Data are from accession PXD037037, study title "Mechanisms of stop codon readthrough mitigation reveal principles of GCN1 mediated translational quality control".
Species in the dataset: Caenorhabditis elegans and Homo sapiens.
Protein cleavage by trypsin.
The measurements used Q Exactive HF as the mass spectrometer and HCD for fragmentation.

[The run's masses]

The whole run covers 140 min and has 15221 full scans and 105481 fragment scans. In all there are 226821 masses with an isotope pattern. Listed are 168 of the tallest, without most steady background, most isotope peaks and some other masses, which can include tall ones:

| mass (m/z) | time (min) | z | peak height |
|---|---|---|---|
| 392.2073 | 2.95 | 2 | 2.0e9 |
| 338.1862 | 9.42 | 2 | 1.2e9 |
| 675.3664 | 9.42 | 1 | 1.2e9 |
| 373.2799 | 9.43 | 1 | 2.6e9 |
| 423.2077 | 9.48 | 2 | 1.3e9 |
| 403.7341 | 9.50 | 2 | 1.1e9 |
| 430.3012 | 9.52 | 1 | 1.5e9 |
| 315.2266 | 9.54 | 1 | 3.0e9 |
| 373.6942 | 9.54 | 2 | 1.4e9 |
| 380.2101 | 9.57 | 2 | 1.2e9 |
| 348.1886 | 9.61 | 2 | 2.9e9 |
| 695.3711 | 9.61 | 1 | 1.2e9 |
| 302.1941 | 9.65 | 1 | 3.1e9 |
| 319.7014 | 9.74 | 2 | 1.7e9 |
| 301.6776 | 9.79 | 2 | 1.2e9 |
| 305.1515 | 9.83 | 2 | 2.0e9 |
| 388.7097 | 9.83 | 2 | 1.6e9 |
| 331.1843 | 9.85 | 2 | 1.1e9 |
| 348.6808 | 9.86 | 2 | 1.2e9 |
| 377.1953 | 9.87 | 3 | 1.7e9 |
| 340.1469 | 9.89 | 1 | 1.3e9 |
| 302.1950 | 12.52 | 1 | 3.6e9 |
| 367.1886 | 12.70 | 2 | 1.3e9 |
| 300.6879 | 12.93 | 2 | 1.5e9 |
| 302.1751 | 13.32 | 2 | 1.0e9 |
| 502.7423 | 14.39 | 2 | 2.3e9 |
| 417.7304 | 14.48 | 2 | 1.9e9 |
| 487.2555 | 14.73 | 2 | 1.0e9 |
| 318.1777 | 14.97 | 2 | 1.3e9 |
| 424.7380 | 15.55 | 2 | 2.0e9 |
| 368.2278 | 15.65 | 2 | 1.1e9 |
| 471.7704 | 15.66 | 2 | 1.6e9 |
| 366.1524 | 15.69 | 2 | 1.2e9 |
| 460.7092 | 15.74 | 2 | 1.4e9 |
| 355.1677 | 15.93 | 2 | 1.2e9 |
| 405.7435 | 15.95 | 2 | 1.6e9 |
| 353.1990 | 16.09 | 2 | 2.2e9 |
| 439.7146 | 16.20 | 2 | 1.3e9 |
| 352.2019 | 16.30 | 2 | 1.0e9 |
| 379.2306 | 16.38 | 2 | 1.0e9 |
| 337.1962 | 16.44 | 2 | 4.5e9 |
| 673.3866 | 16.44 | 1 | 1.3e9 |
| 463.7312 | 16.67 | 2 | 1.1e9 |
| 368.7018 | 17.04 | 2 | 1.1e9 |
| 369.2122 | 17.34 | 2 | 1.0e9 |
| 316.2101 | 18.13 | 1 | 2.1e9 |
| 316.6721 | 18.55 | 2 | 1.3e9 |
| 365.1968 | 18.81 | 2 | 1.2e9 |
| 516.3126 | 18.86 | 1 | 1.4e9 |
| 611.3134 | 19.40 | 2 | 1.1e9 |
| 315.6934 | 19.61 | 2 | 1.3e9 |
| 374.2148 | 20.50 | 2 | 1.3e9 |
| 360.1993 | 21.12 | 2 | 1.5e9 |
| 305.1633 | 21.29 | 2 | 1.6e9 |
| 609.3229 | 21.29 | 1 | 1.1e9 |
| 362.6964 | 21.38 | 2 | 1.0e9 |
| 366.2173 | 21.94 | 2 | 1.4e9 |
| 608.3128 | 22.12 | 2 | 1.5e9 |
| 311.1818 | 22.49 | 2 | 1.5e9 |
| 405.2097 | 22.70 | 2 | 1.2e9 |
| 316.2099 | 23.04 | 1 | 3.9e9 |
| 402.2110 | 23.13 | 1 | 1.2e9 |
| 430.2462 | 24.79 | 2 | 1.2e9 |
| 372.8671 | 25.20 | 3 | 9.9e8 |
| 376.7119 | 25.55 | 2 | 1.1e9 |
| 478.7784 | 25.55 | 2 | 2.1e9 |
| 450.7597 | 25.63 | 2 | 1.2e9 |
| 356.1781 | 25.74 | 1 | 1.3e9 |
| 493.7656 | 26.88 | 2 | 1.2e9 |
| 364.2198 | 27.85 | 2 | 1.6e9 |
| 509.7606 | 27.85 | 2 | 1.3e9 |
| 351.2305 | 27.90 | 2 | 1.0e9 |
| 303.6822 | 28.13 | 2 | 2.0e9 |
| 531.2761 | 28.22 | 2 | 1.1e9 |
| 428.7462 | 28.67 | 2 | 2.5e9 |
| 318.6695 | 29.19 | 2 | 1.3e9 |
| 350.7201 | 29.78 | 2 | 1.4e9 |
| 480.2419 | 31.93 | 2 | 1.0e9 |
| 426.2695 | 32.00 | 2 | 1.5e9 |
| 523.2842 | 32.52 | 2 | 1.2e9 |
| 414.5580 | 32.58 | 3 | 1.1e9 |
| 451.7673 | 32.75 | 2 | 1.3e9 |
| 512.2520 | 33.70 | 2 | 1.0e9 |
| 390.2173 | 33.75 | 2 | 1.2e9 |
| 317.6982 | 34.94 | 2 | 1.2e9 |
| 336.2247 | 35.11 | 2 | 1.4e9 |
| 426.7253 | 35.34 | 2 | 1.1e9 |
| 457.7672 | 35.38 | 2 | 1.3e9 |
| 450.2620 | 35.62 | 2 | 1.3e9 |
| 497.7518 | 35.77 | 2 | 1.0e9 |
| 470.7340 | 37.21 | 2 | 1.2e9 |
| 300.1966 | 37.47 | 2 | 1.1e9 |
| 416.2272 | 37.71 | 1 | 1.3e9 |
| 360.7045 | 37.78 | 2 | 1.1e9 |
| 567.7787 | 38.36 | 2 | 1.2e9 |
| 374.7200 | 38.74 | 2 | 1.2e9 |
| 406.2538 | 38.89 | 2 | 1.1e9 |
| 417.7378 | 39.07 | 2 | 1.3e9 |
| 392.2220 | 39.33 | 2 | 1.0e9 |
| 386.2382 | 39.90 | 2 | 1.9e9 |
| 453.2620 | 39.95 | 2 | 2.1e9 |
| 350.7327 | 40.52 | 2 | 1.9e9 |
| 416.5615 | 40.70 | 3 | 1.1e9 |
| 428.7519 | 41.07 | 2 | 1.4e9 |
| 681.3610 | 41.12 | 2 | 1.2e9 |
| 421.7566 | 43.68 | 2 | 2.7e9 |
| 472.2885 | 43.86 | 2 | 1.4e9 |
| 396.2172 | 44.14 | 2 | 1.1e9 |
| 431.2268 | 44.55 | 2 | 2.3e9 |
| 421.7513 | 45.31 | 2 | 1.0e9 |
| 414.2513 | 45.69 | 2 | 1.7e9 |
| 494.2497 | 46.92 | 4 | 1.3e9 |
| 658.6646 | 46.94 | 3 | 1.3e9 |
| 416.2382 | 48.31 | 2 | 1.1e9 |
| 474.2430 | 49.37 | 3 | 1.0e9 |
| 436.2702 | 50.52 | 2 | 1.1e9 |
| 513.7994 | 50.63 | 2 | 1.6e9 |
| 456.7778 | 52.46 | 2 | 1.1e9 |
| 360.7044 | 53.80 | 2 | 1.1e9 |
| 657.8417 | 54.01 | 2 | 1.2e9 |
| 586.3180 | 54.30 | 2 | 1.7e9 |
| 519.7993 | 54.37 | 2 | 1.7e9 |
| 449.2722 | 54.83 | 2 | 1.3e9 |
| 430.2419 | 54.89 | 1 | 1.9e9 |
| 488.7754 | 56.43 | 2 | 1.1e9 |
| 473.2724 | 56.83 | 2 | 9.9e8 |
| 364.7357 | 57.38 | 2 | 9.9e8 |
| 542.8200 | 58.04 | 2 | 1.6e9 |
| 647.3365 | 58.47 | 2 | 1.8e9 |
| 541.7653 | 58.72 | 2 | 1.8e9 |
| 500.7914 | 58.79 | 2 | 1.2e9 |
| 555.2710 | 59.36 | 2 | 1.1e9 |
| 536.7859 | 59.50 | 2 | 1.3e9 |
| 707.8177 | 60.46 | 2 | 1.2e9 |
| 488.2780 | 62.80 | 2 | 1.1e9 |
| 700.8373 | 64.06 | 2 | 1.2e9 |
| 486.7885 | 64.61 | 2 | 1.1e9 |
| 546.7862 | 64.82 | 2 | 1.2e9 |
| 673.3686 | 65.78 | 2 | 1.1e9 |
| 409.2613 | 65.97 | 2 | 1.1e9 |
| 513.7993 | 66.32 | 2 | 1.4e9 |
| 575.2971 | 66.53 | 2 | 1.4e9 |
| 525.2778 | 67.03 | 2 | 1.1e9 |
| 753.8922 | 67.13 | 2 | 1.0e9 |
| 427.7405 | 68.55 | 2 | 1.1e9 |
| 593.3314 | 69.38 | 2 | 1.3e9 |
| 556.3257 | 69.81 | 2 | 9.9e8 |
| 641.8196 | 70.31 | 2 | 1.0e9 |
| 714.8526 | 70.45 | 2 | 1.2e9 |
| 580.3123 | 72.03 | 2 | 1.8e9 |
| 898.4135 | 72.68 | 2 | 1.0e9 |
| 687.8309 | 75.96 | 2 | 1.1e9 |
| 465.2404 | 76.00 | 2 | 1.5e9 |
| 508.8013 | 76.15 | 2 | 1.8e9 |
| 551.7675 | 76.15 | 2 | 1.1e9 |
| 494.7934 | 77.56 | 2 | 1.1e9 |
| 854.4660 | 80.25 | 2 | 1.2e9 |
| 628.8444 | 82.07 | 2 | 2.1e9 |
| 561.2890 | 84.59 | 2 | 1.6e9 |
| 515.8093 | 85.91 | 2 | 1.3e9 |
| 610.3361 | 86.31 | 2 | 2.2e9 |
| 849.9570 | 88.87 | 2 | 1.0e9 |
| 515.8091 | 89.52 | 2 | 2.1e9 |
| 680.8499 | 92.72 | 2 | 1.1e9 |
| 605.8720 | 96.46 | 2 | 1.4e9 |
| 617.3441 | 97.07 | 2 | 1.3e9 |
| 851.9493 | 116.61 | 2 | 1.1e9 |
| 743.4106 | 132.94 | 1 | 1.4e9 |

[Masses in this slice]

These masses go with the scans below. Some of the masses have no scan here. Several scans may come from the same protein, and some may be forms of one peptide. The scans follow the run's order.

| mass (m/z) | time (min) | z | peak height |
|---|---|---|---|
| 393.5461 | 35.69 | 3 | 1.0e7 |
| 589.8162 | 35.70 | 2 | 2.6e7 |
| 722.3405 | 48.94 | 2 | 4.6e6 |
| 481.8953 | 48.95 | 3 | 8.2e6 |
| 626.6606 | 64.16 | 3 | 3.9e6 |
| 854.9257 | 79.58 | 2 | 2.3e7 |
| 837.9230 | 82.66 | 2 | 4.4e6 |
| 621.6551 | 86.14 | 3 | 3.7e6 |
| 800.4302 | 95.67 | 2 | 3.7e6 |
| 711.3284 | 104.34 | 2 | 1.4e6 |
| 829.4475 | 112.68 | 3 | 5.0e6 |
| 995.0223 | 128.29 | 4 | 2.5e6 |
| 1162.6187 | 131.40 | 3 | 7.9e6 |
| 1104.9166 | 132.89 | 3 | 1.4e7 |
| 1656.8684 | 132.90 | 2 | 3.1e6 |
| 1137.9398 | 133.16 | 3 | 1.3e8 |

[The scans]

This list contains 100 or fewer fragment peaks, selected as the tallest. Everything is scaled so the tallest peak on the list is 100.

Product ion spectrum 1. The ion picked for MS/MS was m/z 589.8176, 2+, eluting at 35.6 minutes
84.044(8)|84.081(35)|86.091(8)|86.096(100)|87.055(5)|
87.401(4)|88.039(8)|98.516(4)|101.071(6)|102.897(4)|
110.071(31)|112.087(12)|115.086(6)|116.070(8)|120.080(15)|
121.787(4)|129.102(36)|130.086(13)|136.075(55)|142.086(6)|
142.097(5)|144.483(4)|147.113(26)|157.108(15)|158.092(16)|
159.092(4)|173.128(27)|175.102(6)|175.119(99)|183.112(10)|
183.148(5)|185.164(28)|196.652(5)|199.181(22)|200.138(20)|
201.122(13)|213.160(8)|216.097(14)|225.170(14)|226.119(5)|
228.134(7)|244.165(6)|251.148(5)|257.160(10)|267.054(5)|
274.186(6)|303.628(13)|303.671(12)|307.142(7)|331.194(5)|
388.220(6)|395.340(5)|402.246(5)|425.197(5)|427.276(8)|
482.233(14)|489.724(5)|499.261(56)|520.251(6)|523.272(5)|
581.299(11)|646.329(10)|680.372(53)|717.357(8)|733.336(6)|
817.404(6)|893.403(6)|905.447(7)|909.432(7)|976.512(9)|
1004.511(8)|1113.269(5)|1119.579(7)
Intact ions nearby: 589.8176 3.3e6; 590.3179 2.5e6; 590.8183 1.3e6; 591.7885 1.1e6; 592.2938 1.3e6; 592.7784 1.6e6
Call: RLNDFASTVR, 99%
Source protein: Cytochrome c oxidase subunit 5A, mitochondrial (COX5A, P20674, Homo sapiens)
Explained peaks: 175.119 -> y1, 274.186 -> y2, 680.372 -> y6, 909.432 -> y8, 499.261 -> b4, 646.329 -> b5, 905.447 -> b8, 1004.511 -> b9, 157.108 -> y1-H2O, 158.092 -> y1-NH3, 257.160 -> y2-NH3, 482.233 -> b4-NH3, 976.512 -> a9, 581.299 -> p-NH3++, 86.096 -> imm L/I, 87.055 -> imm N, 88.039 -> imm D, 112.087 -> imm R-NH3, 120.080 -> imm F

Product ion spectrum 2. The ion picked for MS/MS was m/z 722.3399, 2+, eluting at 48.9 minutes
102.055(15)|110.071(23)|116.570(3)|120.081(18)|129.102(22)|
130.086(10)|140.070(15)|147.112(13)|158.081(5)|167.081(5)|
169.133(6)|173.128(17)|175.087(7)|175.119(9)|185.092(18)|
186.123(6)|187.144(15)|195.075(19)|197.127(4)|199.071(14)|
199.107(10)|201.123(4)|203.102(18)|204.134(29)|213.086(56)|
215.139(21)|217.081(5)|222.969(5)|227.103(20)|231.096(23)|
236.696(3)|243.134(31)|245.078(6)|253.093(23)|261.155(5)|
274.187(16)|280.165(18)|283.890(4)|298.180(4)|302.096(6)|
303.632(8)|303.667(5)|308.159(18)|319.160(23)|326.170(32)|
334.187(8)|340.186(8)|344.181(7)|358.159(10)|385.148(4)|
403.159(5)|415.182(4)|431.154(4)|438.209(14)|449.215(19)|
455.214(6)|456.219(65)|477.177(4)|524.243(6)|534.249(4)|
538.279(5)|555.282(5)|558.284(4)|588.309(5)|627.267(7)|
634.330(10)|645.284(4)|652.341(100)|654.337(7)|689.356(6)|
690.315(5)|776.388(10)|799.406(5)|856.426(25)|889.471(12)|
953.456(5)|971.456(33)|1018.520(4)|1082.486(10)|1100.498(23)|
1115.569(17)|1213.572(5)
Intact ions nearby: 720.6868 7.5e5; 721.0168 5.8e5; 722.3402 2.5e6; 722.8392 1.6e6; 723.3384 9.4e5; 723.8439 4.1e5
Call: ETLEDGFPVHDGK, 99%
Source protein: Heme oxygenase 2 (HMOX2, P30519, Homo sapiens)
Explained peaks: 147.112 -> y1, 204.134 -> y2, 319.160 -> y3, 456.219 -> y4, 555.282 -> y5, 652.341 -> y6, 799.406 -> y7, 856.426 -> y8, 971.456 -> y9, 1100.498 -> y10, 1213.572 -> y11, 231.096 -> b2, 344.181 -> b3, 129.102 -> y1-H2O, 130.086 -> y1-NH3, 186.123 -> y2-H2O, 438.209 -> y4-H2O, 634.330 -> y6-H2O, 1082.486 -> y10-H2O, 213.086 -> b2-H2O, 326.170 -> b3-H2O, 455.214 -> b4-H2O, 627.267 -> b6-H2O, 102.055 -> a1, 203.102 -> a2, 169.133 -> int PV-CO, 187.144 -> int TL-CO, 197.127 -> int PV, 215.139 -> int TL, 217.081 -> int ED-CO, 243.134 -> int LE, 245.078 -> int ED, 253.093 -> int HD, 302.096 -> int EDG, 334.187 -> int PVH, 358.159 -> int LED, 415.182 -> int LEDG, 449.215 -> int PVHD, 110.071 -> imm H, 120.081 -> imm F

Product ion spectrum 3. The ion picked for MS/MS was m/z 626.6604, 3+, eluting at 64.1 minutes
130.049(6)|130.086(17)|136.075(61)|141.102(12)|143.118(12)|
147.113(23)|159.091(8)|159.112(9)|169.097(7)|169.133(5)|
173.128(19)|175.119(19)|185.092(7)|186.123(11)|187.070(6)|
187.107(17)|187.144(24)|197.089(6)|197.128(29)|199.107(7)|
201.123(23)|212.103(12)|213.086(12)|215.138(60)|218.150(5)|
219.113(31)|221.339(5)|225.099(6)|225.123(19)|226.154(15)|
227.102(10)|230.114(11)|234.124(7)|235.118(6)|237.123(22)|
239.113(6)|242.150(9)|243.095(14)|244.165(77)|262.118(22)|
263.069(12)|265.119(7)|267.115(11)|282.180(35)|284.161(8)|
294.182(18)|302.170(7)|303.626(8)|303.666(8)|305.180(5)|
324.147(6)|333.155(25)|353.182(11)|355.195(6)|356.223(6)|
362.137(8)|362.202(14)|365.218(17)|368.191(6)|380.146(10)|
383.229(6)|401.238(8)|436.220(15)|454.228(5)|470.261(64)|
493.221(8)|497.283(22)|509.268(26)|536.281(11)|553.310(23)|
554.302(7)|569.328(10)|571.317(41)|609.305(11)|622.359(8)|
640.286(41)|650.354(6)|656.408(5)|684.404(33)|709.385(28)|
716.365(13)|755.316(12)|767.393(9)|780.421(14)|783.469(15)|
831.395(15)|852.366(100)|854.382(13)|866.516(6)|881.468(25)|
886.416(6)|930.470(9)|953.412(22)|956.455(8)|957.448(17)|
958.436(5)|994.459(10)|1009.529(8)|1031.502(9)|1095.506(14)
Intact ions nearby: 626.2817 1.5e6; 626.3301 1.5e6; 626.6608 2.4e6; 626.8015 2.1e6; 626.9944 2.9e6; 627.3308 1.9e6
Call: K(+57.02)GINTLVTYDM(+15.99)VPEPK, 60%; or (+57.02)-KGINTLVTYDM(+15.99)VPEPK, 15%; or something unlisted, 25%
The site of the modification is ambiguous.
Source protein: Cytochrome c oxidase subunit 5A, mitochondrial (COX5A, P20674, Homo sapiens), if the peptide is right
Explained peaks under the best match: 147.113 -> y1, 244.165 -> y2, 187.107 -> y3++, 470.261 -> y4, 569.328 -> y5, 716.365 -> y6, 831.395 -> y7, 994.459 -> y8, 1095.506 -> y9, 356.223 -> b3, 571.317 -> b5, 684.404 -> b6, 783.469 -> b7, 130.086 -> y1-NH3, 226.154 -> y2-H2O, 355.195 -> y3-H2O, 767.393 -> y7-CH4SO, 1031.502 -> y9-CH4SO, 553.310 -> b5-H2O, 554.302 -> b5-NH3, 383.229 -> b7-H2O++, 866.516 -> b8-H2O, 656.408 -> a6, 362.137 -> int DM(+15.99)V, 380.146 -> int TYD, 136.075 -> imm Y

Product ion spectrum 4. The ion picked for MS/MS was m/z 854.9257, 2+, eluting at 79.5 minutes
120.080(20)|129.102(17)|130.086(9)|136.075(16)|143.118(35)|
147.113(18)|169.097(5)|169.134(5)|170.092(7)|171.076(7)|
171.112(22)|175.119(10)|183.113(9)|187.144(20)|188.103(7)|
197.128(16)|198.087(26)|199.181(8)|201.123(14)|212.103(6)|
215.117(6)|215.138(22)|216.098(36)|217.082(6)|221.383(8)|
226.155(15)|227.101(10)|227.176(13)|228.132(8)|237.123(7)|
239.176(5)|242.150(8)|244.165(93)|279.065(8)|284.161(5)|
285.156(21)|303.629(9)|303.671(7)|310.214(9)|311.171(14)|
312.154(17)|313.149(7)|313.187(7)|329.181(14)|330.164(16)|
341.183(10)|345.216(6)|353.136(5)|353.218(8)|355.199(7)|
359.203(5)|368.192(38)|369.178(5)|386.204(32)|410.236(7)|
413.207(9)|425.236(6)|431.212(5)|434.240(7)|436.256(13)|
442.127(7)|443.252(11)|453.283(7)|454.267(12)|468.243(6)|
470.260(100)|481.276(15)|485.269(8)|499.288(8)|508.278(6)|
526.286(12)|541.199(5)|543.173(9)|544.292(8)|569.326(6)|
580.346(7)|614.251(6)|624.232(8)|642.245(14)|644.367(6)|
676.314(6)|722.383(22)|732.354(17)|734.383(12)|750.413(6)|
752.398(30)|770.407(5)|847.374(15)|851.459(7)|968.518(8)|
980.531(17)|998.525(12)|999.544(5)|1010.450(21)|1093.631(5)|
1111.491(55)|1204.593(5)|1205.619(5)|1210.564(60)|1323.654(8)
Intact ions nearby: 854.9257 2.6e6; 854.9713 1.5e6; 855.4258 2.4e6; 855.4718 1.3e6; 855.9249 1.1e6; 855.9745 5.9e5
Call: GINTLVTYDM(+31.99)VPEPK, 90%
Source protein: Cytochrome c oxidase subunit 5A, mitochondrial (COX5A, P20674, Homo sapiens)
Explained peaks: 147.113 -> y1, 244.165 -> y2, 470.260 -> y4, 569.326 -> y5, 732.354 -> y6, 847.374 -> y7, 1010.450 -> y8, 1111.491 -> y9, 1210.564 -> y10, 1323.654 -> y11, 171.112 -> b2, 285.156 -> b3, 386.204 -> b4, 499.288 -> b5, 129.102 -> y1-H2O, 130.086 -> y1-NH3, 226.155 -> y2-H2O, 355.199 -> y3-H2O, 368.192 -> b4-H2O, 369.178 -> b4-NH3, 481.276 -> b5-H2O, 580.346 -> b6-H2O, 143.118 -> a2, 169.134 -> int VP-CO, 183.113 -> int VT-H2O, 187.144 -> int TL-CO, 188.103 -> int NT-CO, 197.128 -> int VP, 198.087 -> int NT-H2O, 201.123 -> int VT, 215.138 -> int TL, 216.098 -> int NT, 227.101 -> int PE, 228.132 -> int IN, 279.065 -> int DM(+31.99), 311.171 -> int INT-H2O, 329.181 -> int INT, 442.127 -> int YDM(+31.99), 541.199 -> int YDM(+31.99)V, 543.173 -> int TYDM(+31.99), 136.075 -> imm Y

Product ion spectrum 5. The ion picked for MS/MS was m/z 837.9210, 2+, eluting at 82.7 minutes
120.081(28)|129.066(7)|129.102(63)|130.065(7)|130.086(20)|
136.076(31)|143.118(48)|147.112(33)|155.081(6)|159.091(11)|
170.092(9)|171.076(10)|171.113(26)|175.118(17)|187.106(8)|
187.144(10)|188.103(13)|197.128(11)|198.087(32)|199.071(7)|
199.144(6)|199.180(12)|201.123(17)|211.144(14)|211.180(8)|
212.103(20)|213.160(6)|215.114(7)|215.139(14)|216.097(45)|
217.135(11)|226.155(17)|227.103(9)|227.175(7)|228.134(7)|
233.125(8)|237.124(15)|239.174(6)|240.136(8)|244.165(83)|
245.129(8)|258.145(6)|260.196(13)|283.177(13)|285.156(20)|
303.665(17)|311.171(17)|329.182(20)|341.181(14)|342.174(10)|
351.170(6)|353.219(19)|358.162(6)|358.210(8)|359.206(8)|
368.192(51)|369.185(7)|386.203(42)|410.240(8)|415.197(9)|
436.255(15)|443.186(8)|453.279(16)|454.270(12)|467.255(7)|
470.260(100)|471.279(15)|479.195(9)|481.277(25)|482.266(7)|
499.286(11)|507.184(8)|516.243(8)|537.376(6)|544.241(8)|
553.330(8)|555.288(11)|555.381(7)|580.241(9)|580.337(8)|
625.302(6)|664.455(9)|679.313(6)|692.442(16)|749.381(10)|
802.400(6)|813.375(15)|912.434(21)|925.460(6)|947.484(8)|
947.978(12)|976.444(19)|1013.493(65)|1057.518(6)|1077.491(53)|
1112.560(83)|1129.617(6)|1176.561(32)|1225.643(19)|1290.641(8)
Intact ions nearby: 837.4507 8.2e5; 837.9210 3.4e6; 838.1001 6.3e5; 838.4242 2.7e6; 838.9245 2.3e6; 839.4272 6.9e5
Relative to scan 4, this peptide measures about 34.01 Da lighter. Recurring here: scan 4's b2, b3, b4, b5, y1, y2 and y4. Moved by the same mass: scan 4's y7 to 813.375, y8 to 976.444, y9 to 1077.491, y10 to 1176.561.
Call: GINTLVTYD(-18.01)M(+15.99)VPEPK, 90%
Source protein: Cytochrome c oxidase subunit 5A, mitochondrial (COX5A, P20674, Homo sapiens)
Explained peaks: 147.112 -> y1, 244.165 -> y2, 470.260 -> y4, 813.375 -> y7, 976.444 -> y8, 1077.491 -> y9, 1176.561 -> y10, 171.113 -> b2, 285.156 -> b3, 386.203 -> b4, 499.286 -> b5, 129.102 -> y1-H2O, 130.086 -> y1-NH3, 226.155 -> y2-H2O, 749.381 -> y7-CH4SO, 1013.493 -> y9-CH4SO, 1112.560 -> y10-CH4SO, 1225.643 -> y11-CH4SO, 368.192 -> b4-H2O, 481.277 -> b5-H2O, 482.266 -> b5-NH3, 143.118 -> a2, 358.210 -> a4, 311.171 -> int INT-H2O, 329.182 -> int INT, 136.076 -> imm Y

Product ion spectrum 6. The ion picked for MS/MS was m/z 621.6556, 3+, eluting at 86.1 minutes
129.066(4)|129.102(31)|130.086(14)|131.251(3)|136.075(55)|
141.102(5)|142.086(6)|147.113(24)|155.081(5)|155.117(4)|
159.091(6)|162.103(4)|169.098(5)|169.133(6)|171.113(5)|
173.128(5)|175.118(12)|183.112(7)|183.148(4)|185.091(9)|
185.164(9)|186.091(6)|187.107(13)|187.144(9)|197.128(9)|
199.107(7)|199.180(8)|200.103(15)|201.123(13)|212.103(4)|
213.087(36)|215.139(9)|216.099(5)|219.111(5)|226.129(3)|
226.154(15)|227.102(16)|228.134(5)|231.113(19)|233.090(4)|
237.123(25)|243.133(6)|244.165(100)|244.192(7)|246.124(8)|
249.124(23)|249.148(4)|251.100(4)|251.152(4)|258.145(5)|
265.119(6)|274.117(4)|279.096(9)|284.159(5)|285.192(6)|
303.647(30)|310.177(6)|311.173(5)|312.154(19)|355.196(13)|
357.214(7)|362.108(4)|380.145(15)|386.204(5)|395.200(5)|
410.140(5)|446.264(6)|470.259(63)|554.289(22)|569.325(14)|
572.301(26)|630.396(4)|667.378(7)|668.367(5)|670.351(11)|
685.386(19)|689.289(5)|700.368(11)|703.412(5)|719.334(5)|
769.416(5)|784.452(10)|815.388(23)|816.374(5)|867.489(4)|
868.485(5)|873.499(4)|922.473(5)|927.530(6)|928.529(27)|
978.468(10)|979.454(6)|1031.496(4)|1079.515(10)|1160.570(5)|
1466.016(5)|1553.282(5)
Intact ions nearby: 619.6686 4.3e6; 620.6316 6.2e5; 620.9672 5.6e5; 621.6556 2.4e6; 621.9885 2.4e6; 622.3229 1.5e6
Relative to scan 4, the neutral mass is about 154.11 Da heavier. Shared peaks include scan 4's y1, y2, y4 and y5.
Call: K(+58.01)GINTLVTYDMVPEPK, 75%; or something unlisted, 25%
Source protein: Cytochrome c oxidase subunit 5A, mitochondrial (COX5A, P20674, Homo sapiens), if the peptide is right
Explained peaks: 147.113 -> y1, 244.165 -> y2, 187.107 -> y3++, 470.259 -> y4, 569.325 -> y5, 700.368 -> y6, 815.388 -> y7, 978.468 -> y8, 1079.515 -> y9, 357.214 -> b3, 572.301 -> b5, 685.386 -> b6, 784.452 -> b7, 129.102 -> y1-H2O, 130.086 -> y1-NH3, 226.154 -> y2-H2O, 355.196 -> y3-H2O, 1160.570 -> y10-H2O, 227.102 -> b2-NH3, 554.289 -> b5-H2O, 667.378 -> b6-H2O, 668.367 -> b6-NH3, 867.489 -> b8-H2O, 868.485 -> b8-NH3, 169.133 -> int VP-CO, 171.113 -> int GI, 173.128 -> int VT-CO, 183.112 -> int VT-H2O, 187.144 -> int TL-CO, 197.128 -> int VP, 201.123 -> int VT, 215.139 -> int TL, 216.099 -> int NT, 228.134 -> int IN, 237.123 -> int TY-CO, 251.100 -> int YD-CO, 265.119 -> int TY, 279.096 -> int YD, 380.145 -> int TYD, 386.204 -> int GINT, 410.140 -> int YDM, 136.075 -> imm Y

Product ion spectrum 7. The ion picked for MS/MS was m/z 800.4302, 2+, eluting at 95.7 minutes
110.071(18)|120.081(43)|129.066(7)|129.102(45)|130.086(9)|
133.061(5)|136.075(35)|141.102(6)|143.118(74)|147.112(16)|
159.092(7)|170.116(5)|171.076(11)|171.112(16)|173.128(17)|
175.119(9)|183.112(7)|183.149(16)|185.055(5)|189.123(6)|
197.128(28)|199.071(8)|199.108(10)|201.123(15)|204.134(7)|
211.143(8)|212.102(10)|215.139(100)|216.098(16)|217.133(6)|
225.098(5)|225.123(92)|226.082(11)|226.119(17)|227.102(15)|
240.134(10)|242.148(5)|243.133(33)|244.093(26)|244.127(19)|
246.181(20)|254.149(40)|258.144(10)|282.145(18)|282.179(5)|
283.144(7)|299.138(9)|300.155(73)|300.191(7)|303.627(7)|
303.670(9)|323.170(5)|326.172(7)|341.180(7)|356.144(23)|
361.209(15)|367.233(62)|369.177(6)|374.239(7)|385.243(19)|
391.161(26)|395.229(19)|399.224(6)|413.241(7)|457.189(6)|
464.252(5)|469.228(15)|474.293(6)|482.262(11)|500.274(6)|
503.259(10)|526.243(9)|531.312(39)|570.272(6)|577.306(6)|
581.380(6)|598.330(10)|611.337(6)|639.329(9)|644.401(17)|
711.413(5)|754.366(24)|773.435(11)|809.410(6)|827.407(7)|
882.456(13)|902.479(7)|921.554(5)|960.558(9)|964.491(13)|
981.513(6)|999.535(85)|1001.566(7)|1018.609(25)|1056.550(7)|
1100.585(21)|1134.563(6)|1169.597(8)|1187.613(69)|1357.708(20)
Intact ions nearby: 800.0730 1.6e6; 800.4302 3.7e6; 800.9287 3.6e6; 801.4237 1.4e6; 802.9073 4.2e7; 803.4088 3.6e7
Call: ELGISTPEELGLDKV, 99%
Source protein: Cytochrome c oxidase subunit 5A, mitochondrial (COX5A, P20674, Homo sapiens)
Explained peaks: 246.181 -> y2, 361.209 -> y3, 474.293 -> y4, 531.312 -> y5, 644.401 -> y6, 773.435 -> y7, 902.479 -> y8, 999.535 -> y9, 1100.585 -> y10, 1187.613 -> y11, 1357.708 -> y13, 243.133 -> b2, 300.155 -> b3, 413.241 -> b4, 500.274 -> b5, 827.407 -> b8, 981.513 -> y9-H2O, 1169.597 -> y11-H2O, 225.123 -> b2-H2O, 282.145 -> b3-H2O, 395.229 -> b4-H2O, 482.262 -> b5-H2O, 809.410 -> b8-H2O, 215.139 -> a2, 385.243 -> a4, 143.118 -> int LG-CO, 171.112 -> int LG, 173.128 -> int IS-CO, 183.112 -> int IS-H2O, 199.108 -> int TP, 201.123 -> int IS, 227.102 -> int PE, 240.134 -> int GIS-H2O, 244.127 -> int DK, 258.144 -> int GIS, 356.144 -> int PEE, 399.224 -> int ISTP, 457.189 -> int TPEE, 469.228 -> int PEEL

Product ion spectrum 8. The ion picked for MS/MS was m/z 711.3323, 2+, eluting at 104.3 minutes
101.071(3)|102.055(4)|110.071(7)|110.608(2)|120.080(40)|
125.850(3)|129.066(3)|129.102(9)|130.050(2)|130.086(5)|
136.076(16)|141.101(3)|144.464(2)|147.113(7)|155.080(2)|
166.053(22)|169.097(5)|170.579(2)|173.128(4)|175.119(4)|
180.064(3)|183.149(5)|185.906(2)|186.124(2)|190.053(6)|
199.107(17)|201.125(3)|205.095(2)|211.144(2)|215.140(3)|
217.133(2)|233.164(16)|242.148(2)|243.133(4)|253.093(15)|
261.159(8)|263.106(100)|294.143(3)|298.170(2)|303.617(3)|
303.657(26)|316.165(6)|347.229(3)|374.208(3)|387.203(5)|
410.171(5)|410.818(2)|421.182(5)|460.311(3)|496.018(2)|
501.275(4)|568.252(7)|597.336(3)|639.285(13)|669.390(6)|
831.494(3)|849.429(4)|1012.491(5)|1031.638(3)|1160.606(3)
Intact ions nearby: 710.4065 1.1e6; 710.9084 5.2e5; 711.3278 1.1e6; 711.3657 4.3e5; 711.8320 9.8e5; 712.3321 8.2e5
Call: DHPAFAPLYFPM(+15.99), 99%
Source protein: Heme oxygenase 2 (HMOX2, P30519, Homo sapiens)
Explained peaks: 166.053 -> y1, 263.106 -> y2, 410.171 -> y3, 253.093 -> b2, 421.182 -> b4, 568.252 -> b5, 639.285 -> b6, 849.429 -> b8, 1012.491 -> b9, 102.055 -> y1-CH4SO, 199.107 -> y2-CH4SO, 141.101 -> int PA-CO, 169.097 -> int PA, 183.149 -> int PL-CO, 211.144 -> int PL, 316.165 -> int PAF, 374.208 -> int PLY, 387.203 -> int PAFA, 597.336 -> int PAFAPL, 110.071 -> imm H, 120.080 -> imm F, 136.076 -> imm Y

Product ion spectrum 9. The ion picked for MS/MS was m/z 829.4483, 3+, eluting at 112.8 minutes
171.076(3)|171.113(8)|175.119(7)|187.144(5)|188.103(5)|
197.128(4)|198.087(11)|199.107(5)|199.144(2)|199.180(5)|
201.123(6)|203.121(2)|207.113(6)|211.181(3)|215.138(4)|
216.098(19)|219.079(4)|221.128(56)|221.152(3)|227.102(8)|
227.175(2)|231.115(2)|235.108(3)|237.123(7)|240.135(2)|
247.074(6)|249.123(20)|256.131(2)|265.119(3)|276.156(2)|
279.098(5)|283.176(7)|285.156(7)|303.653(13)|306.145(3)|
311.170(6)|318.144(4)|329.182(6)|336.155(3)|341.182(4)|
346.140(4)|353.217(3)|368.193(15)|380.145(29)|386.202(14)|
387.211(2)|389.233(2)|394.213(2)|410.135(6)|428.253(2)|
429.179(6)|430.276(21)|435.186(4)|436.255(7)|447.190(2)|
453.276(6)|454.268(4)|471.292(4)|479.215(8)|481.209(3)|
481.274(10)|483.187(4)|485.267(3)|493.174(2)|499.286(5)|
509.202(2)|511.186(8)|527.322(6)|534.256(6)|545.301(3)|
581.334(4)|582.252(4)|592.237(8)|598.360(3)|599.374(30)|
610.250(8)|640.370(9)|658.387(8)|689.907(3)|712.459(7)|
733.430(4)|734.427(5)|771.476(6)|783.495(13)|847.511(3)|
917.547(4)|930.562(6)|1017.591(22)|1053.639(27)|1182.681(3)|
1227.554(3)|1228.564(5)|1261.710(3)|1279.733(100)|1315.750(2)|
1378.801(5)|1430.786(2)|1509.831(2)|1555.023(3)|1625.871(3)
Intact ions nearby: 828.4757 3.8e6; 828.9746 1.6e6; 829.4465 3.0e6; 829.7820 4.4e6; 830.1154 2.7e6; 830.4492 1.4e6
Compared with scan 4, the neutral mass is about 777.49 Da heavier. Shared peaks include that scan's b2, b3, b4 and b5. Moved by the same mass: scan 4's y6 to 1509.831 (y13 here).
Call: GINTLVTYDMVPEPK(+57.02)IIDAALR, 75%; or something unlisted, 25%
Source protein: Cytochrome c oxidase subunit 5A, mitochondrial (COX5A, P20674, Homo sapiens), if the peptide is right
Explained peaks: 175.119 -> y1, 430.276 -> y4, 545.301 -> y5, 658.387 -> y6, 771.476 -> y7, 1053.639 -> y9, 527.322 -> y9++, 1182.681 -> y10, 1279.733 -> y11, 640.370 -> y11++, 1378.801 -> y12, 689.907 -> y12++, 1509.831 -> y13, 171.113 -> b2, 285.156 -> b3, 386.202 -> b4, 499.286 -> b5, 598.360 -> b6, 368.193 -> b4-H2O, 481.274 -> b5-H2O, 581.334 -> b6-NH3, 471.292 -> a5, 311.170 -> int INT-H2O, 329.182 -> int INT, 346.140 -> int DMV, 380.145 -> int TYD, 410.135 -> int YDM, 428.253 -> int NTLV, 479.215 -> int VTYD, 509.202 -> int YDMV, 511.186 -> int TYDM

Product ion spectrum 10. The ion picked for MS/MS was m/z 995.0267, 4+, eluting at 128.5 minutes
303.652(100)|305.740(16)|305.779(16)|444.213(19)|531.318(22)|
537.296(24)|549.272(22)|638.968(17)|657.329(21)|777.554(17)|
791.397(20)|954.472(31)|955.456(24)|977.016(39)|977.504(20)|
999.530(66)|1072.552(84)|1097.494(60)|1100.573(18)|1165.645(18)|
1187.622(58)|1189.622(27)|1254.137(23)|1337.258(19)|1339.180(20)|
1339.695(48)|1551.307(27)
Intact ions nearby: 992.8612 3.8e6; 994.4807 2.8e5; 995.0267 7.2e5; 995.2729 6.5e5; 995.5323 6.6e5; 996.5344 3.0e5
Call: AGPHK(+58.01)EIYPYVIQELRPTLNELGISTPEELGLDKV, 35%; or something unlisted, 65%
Source protein: Cytochrome c oxidase subunit 5A, mitochondrial (COX5A, P20674, Homo sapiens), if the peptide is right
Explained peaks: 531.318 -> y5, 999.530 -> y9, 1100.573 -> y10, 1187.622 -> y11, 549.272 -> b5, 791.397 -> b7, 954.472 -> b8, 657.329 -> b11++, 977.016 -> b16++, 1189.622 -> b20++, 1254.137 -> b21++, 1339.180 -> b23++, 1339.695 -> y13-H2O

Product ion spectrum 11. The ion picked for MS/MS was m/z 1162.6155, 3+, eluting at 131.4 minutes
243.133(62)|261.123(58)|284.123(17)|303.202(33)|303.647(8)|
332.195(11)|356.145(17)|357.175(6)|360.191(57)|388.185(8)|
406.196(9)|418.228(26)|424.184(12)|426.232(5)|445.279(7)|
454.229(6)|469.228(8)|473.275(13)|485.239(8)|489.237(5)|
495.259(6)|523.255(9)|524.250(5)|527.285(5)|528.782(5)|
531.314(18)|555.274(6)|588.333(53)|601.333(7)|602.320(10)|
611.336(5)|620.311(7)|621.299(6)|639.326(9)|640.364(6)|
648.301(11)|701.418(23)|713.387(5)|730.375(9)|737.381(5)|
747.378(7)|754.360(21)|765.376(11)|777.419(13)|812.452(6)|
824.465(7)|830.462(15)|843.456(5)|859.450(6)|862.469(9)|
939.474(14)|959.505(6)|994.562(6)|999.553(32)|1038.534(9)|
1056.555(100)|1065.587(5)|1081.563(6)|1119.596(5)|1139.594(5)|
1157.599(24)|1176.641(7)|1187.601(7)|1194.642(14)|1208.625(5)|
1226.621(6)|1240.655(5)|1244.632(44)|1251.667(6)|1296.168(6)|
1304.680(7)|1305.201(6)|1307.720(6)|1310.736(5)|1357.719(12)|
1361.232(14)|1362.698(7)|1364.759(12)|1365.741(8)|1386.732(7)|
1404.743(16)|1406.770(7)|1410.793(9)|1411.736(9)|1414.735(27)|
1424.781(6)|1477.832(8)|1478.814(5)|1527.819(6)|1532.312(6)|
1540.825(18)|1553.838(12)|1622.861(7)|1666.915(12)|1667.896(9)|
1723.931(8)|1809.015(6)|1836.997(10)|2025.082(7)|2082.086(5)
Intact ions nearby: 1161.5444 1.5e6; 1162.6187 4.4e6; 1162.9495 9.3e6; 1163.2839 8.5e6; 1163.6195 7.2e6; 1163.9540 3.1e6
Call: EIYPYVIQELRPTLNELGISTPEELGLDK(+57.02)V, 75%; or something unlisted, 25%
Source protein: Cytochrome c oxidase subunit 5A, mitochondrial (COX5A, P20674, Homo sapiens), if the peptide is right
Explained peaks: 303.202 -> y2, 418.228 -> y3, 531.314 -> y4, 588.333 -> y5, 701.418 -> y6, 830.462 -> y7, 959.505 -> y8, 1056.555 -> y9, 528.782 -> y9++, 1157.599 -> y10, 1244.632 -> y11, 1357.719 -> y12, 1414.735 -> y13, 1527.819 -> y14, 2082.086 -> y19, 1119.596 -> y20++, 1240.655 -> y22++, 1304.680 -> y23++, 1361.232 -> y24++, 1540.825 -> y27++, 243.133 -> b2, 406.196 -> b3, 765.376 -> b6, 1404.743 -> b11, 812.452 -> y7-H2O, 1038.534 -> y9-H2O, 1139.594 -> y10-H2O, 1226.621 -> y11-H2O, 1296.168 -> y23-NH3++, 1532.312 -> y27-NH3++, 388.185 -> b3-H2O, 485.239 -> b4-H2O, 648.301 -> b5-H2O, 747.378 -> b6-H2O, 1386.732 -> b11-H2O, 737.381 -> a6, 261.123 -> int YP, 356.145 -> int PEE, 357.175 -> int LNE, 360.191 -> int PYV, 424.184 -> int YPY, 426.232 -> int PTLN, 469.228 -> int PEEL, 473.275 -> int PYVI, 523.255 -> int YPYV, 555.274 -> int PTLNE, 601.333 -> int PYVIQ, 730.375 -> int PYVIQE

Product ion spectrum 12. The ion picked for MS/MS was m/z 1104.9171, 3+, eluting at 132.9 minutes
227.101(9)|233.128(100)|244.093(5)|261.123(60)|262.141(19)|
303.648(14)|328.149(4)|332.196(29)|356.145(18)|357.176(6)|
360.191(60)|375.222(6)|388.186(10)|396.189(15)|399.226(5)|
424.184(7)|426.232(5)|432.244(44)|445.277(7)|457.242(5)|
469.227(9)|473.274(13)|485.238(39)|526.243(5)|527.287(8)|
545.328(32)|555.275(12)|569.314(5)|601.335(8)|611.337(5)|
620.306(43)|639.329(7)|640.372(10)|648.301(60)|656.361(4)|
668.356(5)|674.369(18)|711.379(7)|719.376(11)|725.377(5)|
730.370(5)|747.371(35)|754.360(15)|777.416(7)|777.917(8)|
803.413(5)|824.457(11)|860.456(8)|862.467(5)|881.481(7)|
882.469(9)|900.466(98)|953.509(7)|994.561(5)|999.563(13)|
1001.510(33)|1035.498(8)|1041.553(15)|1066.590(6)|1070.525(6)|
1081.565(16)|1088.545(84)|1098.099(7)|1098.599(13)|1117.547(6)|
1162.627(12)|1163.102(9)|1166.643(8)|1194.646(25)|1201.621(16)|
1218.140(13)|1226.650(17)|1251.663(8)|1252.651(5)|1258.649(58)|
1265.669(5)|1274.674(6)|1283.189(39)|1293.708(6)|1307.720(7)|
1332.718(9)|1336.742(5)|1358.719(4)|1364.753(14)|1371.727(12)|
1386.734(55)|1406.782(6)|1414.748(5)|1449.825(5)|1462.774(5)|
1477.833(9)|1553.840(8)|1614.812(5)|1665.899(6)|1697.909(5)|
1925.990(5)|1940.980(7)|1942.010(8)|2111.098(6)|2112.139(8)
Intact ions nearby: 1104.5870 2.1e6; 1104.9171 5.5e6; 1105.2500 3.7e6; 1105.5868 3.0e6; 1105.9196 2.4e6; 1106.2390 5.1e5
Call: no confident match

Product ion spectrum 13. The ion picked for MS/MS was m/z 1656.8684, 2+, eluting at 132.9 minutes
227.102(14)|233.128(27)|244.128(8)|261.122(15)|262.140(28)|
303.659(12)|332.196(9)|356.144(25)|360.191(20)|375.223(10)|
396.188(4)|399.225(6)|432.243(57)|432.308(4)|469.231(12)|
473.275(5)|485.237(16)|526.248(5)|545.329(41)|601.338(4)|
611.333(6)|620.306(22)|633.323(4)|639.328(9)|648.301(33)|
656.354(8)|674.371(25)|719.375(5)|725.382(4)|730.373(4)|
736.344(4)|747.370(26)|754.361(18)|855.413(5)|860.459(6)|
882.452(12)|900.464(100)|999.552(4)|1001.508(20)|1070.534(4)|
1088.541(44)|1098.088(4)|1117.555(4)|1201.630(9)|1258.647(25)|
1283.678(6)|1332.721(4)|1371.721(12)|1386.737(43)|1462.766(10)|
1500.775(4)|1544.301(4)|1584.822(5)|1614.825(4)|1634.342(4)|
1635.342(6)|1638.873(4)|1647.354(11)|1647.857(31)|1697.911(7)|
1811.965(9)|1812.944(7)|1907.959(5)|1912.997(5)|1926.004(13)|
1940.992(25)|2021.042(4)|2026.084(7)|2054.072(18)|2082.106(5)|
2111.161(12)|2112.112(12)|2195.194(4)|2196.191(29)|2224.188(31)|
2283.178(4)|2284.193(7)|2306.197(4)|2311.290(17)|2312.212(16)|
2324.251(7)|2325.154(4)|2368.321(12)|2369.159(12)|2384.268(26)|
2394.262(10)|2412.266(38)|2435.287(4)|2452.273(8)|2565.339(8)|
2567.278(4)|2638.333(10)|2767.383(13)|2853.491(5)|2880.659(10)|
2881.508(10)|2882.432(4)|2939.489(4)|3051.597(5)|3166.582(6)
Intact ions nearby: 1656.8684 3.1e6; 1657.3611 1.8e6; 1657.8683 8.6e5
Call: none found

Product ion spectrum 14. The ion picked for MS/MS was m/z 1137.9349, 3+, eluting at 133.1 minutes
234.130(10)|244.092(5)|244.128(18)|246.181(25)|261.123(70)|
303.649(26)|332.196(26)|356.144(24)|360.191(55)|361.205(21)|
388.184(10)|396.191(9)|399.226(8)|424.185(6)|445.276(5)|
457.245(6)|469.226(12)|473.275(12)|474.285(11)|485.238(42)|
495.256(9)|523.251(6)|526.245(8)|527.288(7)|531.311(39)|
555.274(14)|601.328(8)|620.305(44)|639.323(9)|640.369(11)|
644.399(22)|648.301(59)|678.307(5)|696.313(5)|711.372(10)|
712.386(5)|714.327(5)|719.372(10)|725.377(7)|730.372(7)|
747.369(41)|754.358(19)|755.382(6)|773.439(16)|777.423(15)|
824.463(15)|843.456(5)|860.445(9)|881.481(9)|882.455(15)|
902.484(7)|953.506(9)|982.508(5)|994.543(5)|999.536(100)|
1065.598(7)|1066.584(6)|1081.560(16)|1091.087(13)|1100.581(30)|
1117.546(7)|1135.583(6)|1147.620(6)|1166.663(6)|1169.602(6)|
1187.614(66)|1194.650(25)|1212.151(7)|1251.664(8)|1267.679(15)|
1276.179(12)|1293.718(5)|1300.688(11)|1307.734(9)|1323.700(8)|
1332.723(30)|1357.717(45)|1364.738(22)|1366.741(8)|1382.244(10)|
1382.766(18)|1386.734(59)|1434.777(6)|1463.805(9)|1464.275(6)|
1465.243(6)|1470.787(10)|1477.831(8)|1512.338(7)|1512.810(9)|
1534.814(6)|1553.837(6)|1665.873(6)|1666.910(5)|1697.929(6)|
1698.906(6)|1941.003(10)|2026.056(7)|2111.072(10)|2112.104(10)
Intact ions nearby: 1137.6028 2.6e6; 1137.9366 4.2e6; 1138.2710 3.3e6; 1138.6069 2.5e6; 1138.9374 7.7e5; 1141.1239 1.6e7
Call: no reliable match

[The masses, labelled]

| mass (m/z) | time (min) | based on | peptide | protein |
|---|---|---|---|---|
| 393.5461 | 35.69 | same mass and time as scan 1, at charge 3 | RLNDFASTVR | COX5A |
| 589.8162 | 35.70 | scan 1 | RLNDFASTVR | COX5A |
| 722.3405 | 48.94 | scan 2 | ETLEDGFPVHDGK | HMOX2 |
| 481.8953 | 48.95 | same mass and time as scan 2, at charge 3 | ETLEDGFPVHDGK | HMOX2 |
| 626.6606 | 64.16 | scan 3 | K(+57.02)GINTLVTYDM(+15.99)VPEPK (uncertain) | COX5A, if the peptide is right |
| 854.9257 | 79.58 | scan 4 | GINTLVTYDM(+31.99)VPEPK | COX5A |
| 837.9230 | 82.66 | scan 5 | GINTLVTYD(-18.01)M(+15.99)VPEPK | COX5A |
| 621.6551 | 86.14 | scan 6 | K(+58.01)GINTLVTYDMVPEPK (uncertain) | COX5A, if the peptide is right |
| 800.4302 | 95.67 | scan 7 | ELGISTPEELGLDKV | COX5A |
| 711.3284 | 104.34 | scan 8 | DHPAFAPLYFPM(+15.99) | HMOX2 |
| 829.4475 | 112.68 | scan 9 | GINTLVTYDMVPEPK(+57.02)IIDAALR (uncertain) | COX5A, if the peptide is right |
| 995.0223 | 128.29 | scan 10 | AGPHK(+58.01)EIYPYVIQELRPTLNELGISTPEELGLDKV (only a guess) | COX5A, if the peptide is right |
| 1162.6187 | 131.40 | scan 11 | EIYPYVIQELRPTLNELGISTPEELGLDK(+57.02)V (uncertain) | COX5A, if the peptide is right |
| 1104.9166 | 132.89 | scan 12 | no label | - |
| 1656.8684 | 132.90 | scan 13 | no label | - |
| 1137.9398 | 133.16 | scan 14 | no label | - |

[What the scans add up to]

- Scans 1, 4, 5 and 7: 3 peptides of Cytochrome c oxidase subunit 5A, mitochondrial (COX5A, P20674, Homo sapiens). These scans cover residues 73-87, 98-107 and 136-150 of its 150 residues. Scans 3, 6, 9, 10 and 11 may belong here too.
- Scans 2 and 8: 2 peptides of Heme oxygenase 2 (HMOX2, P30519, Homo sapiens). These scans cover residues 90-101 and 247-259 of its 316 residues.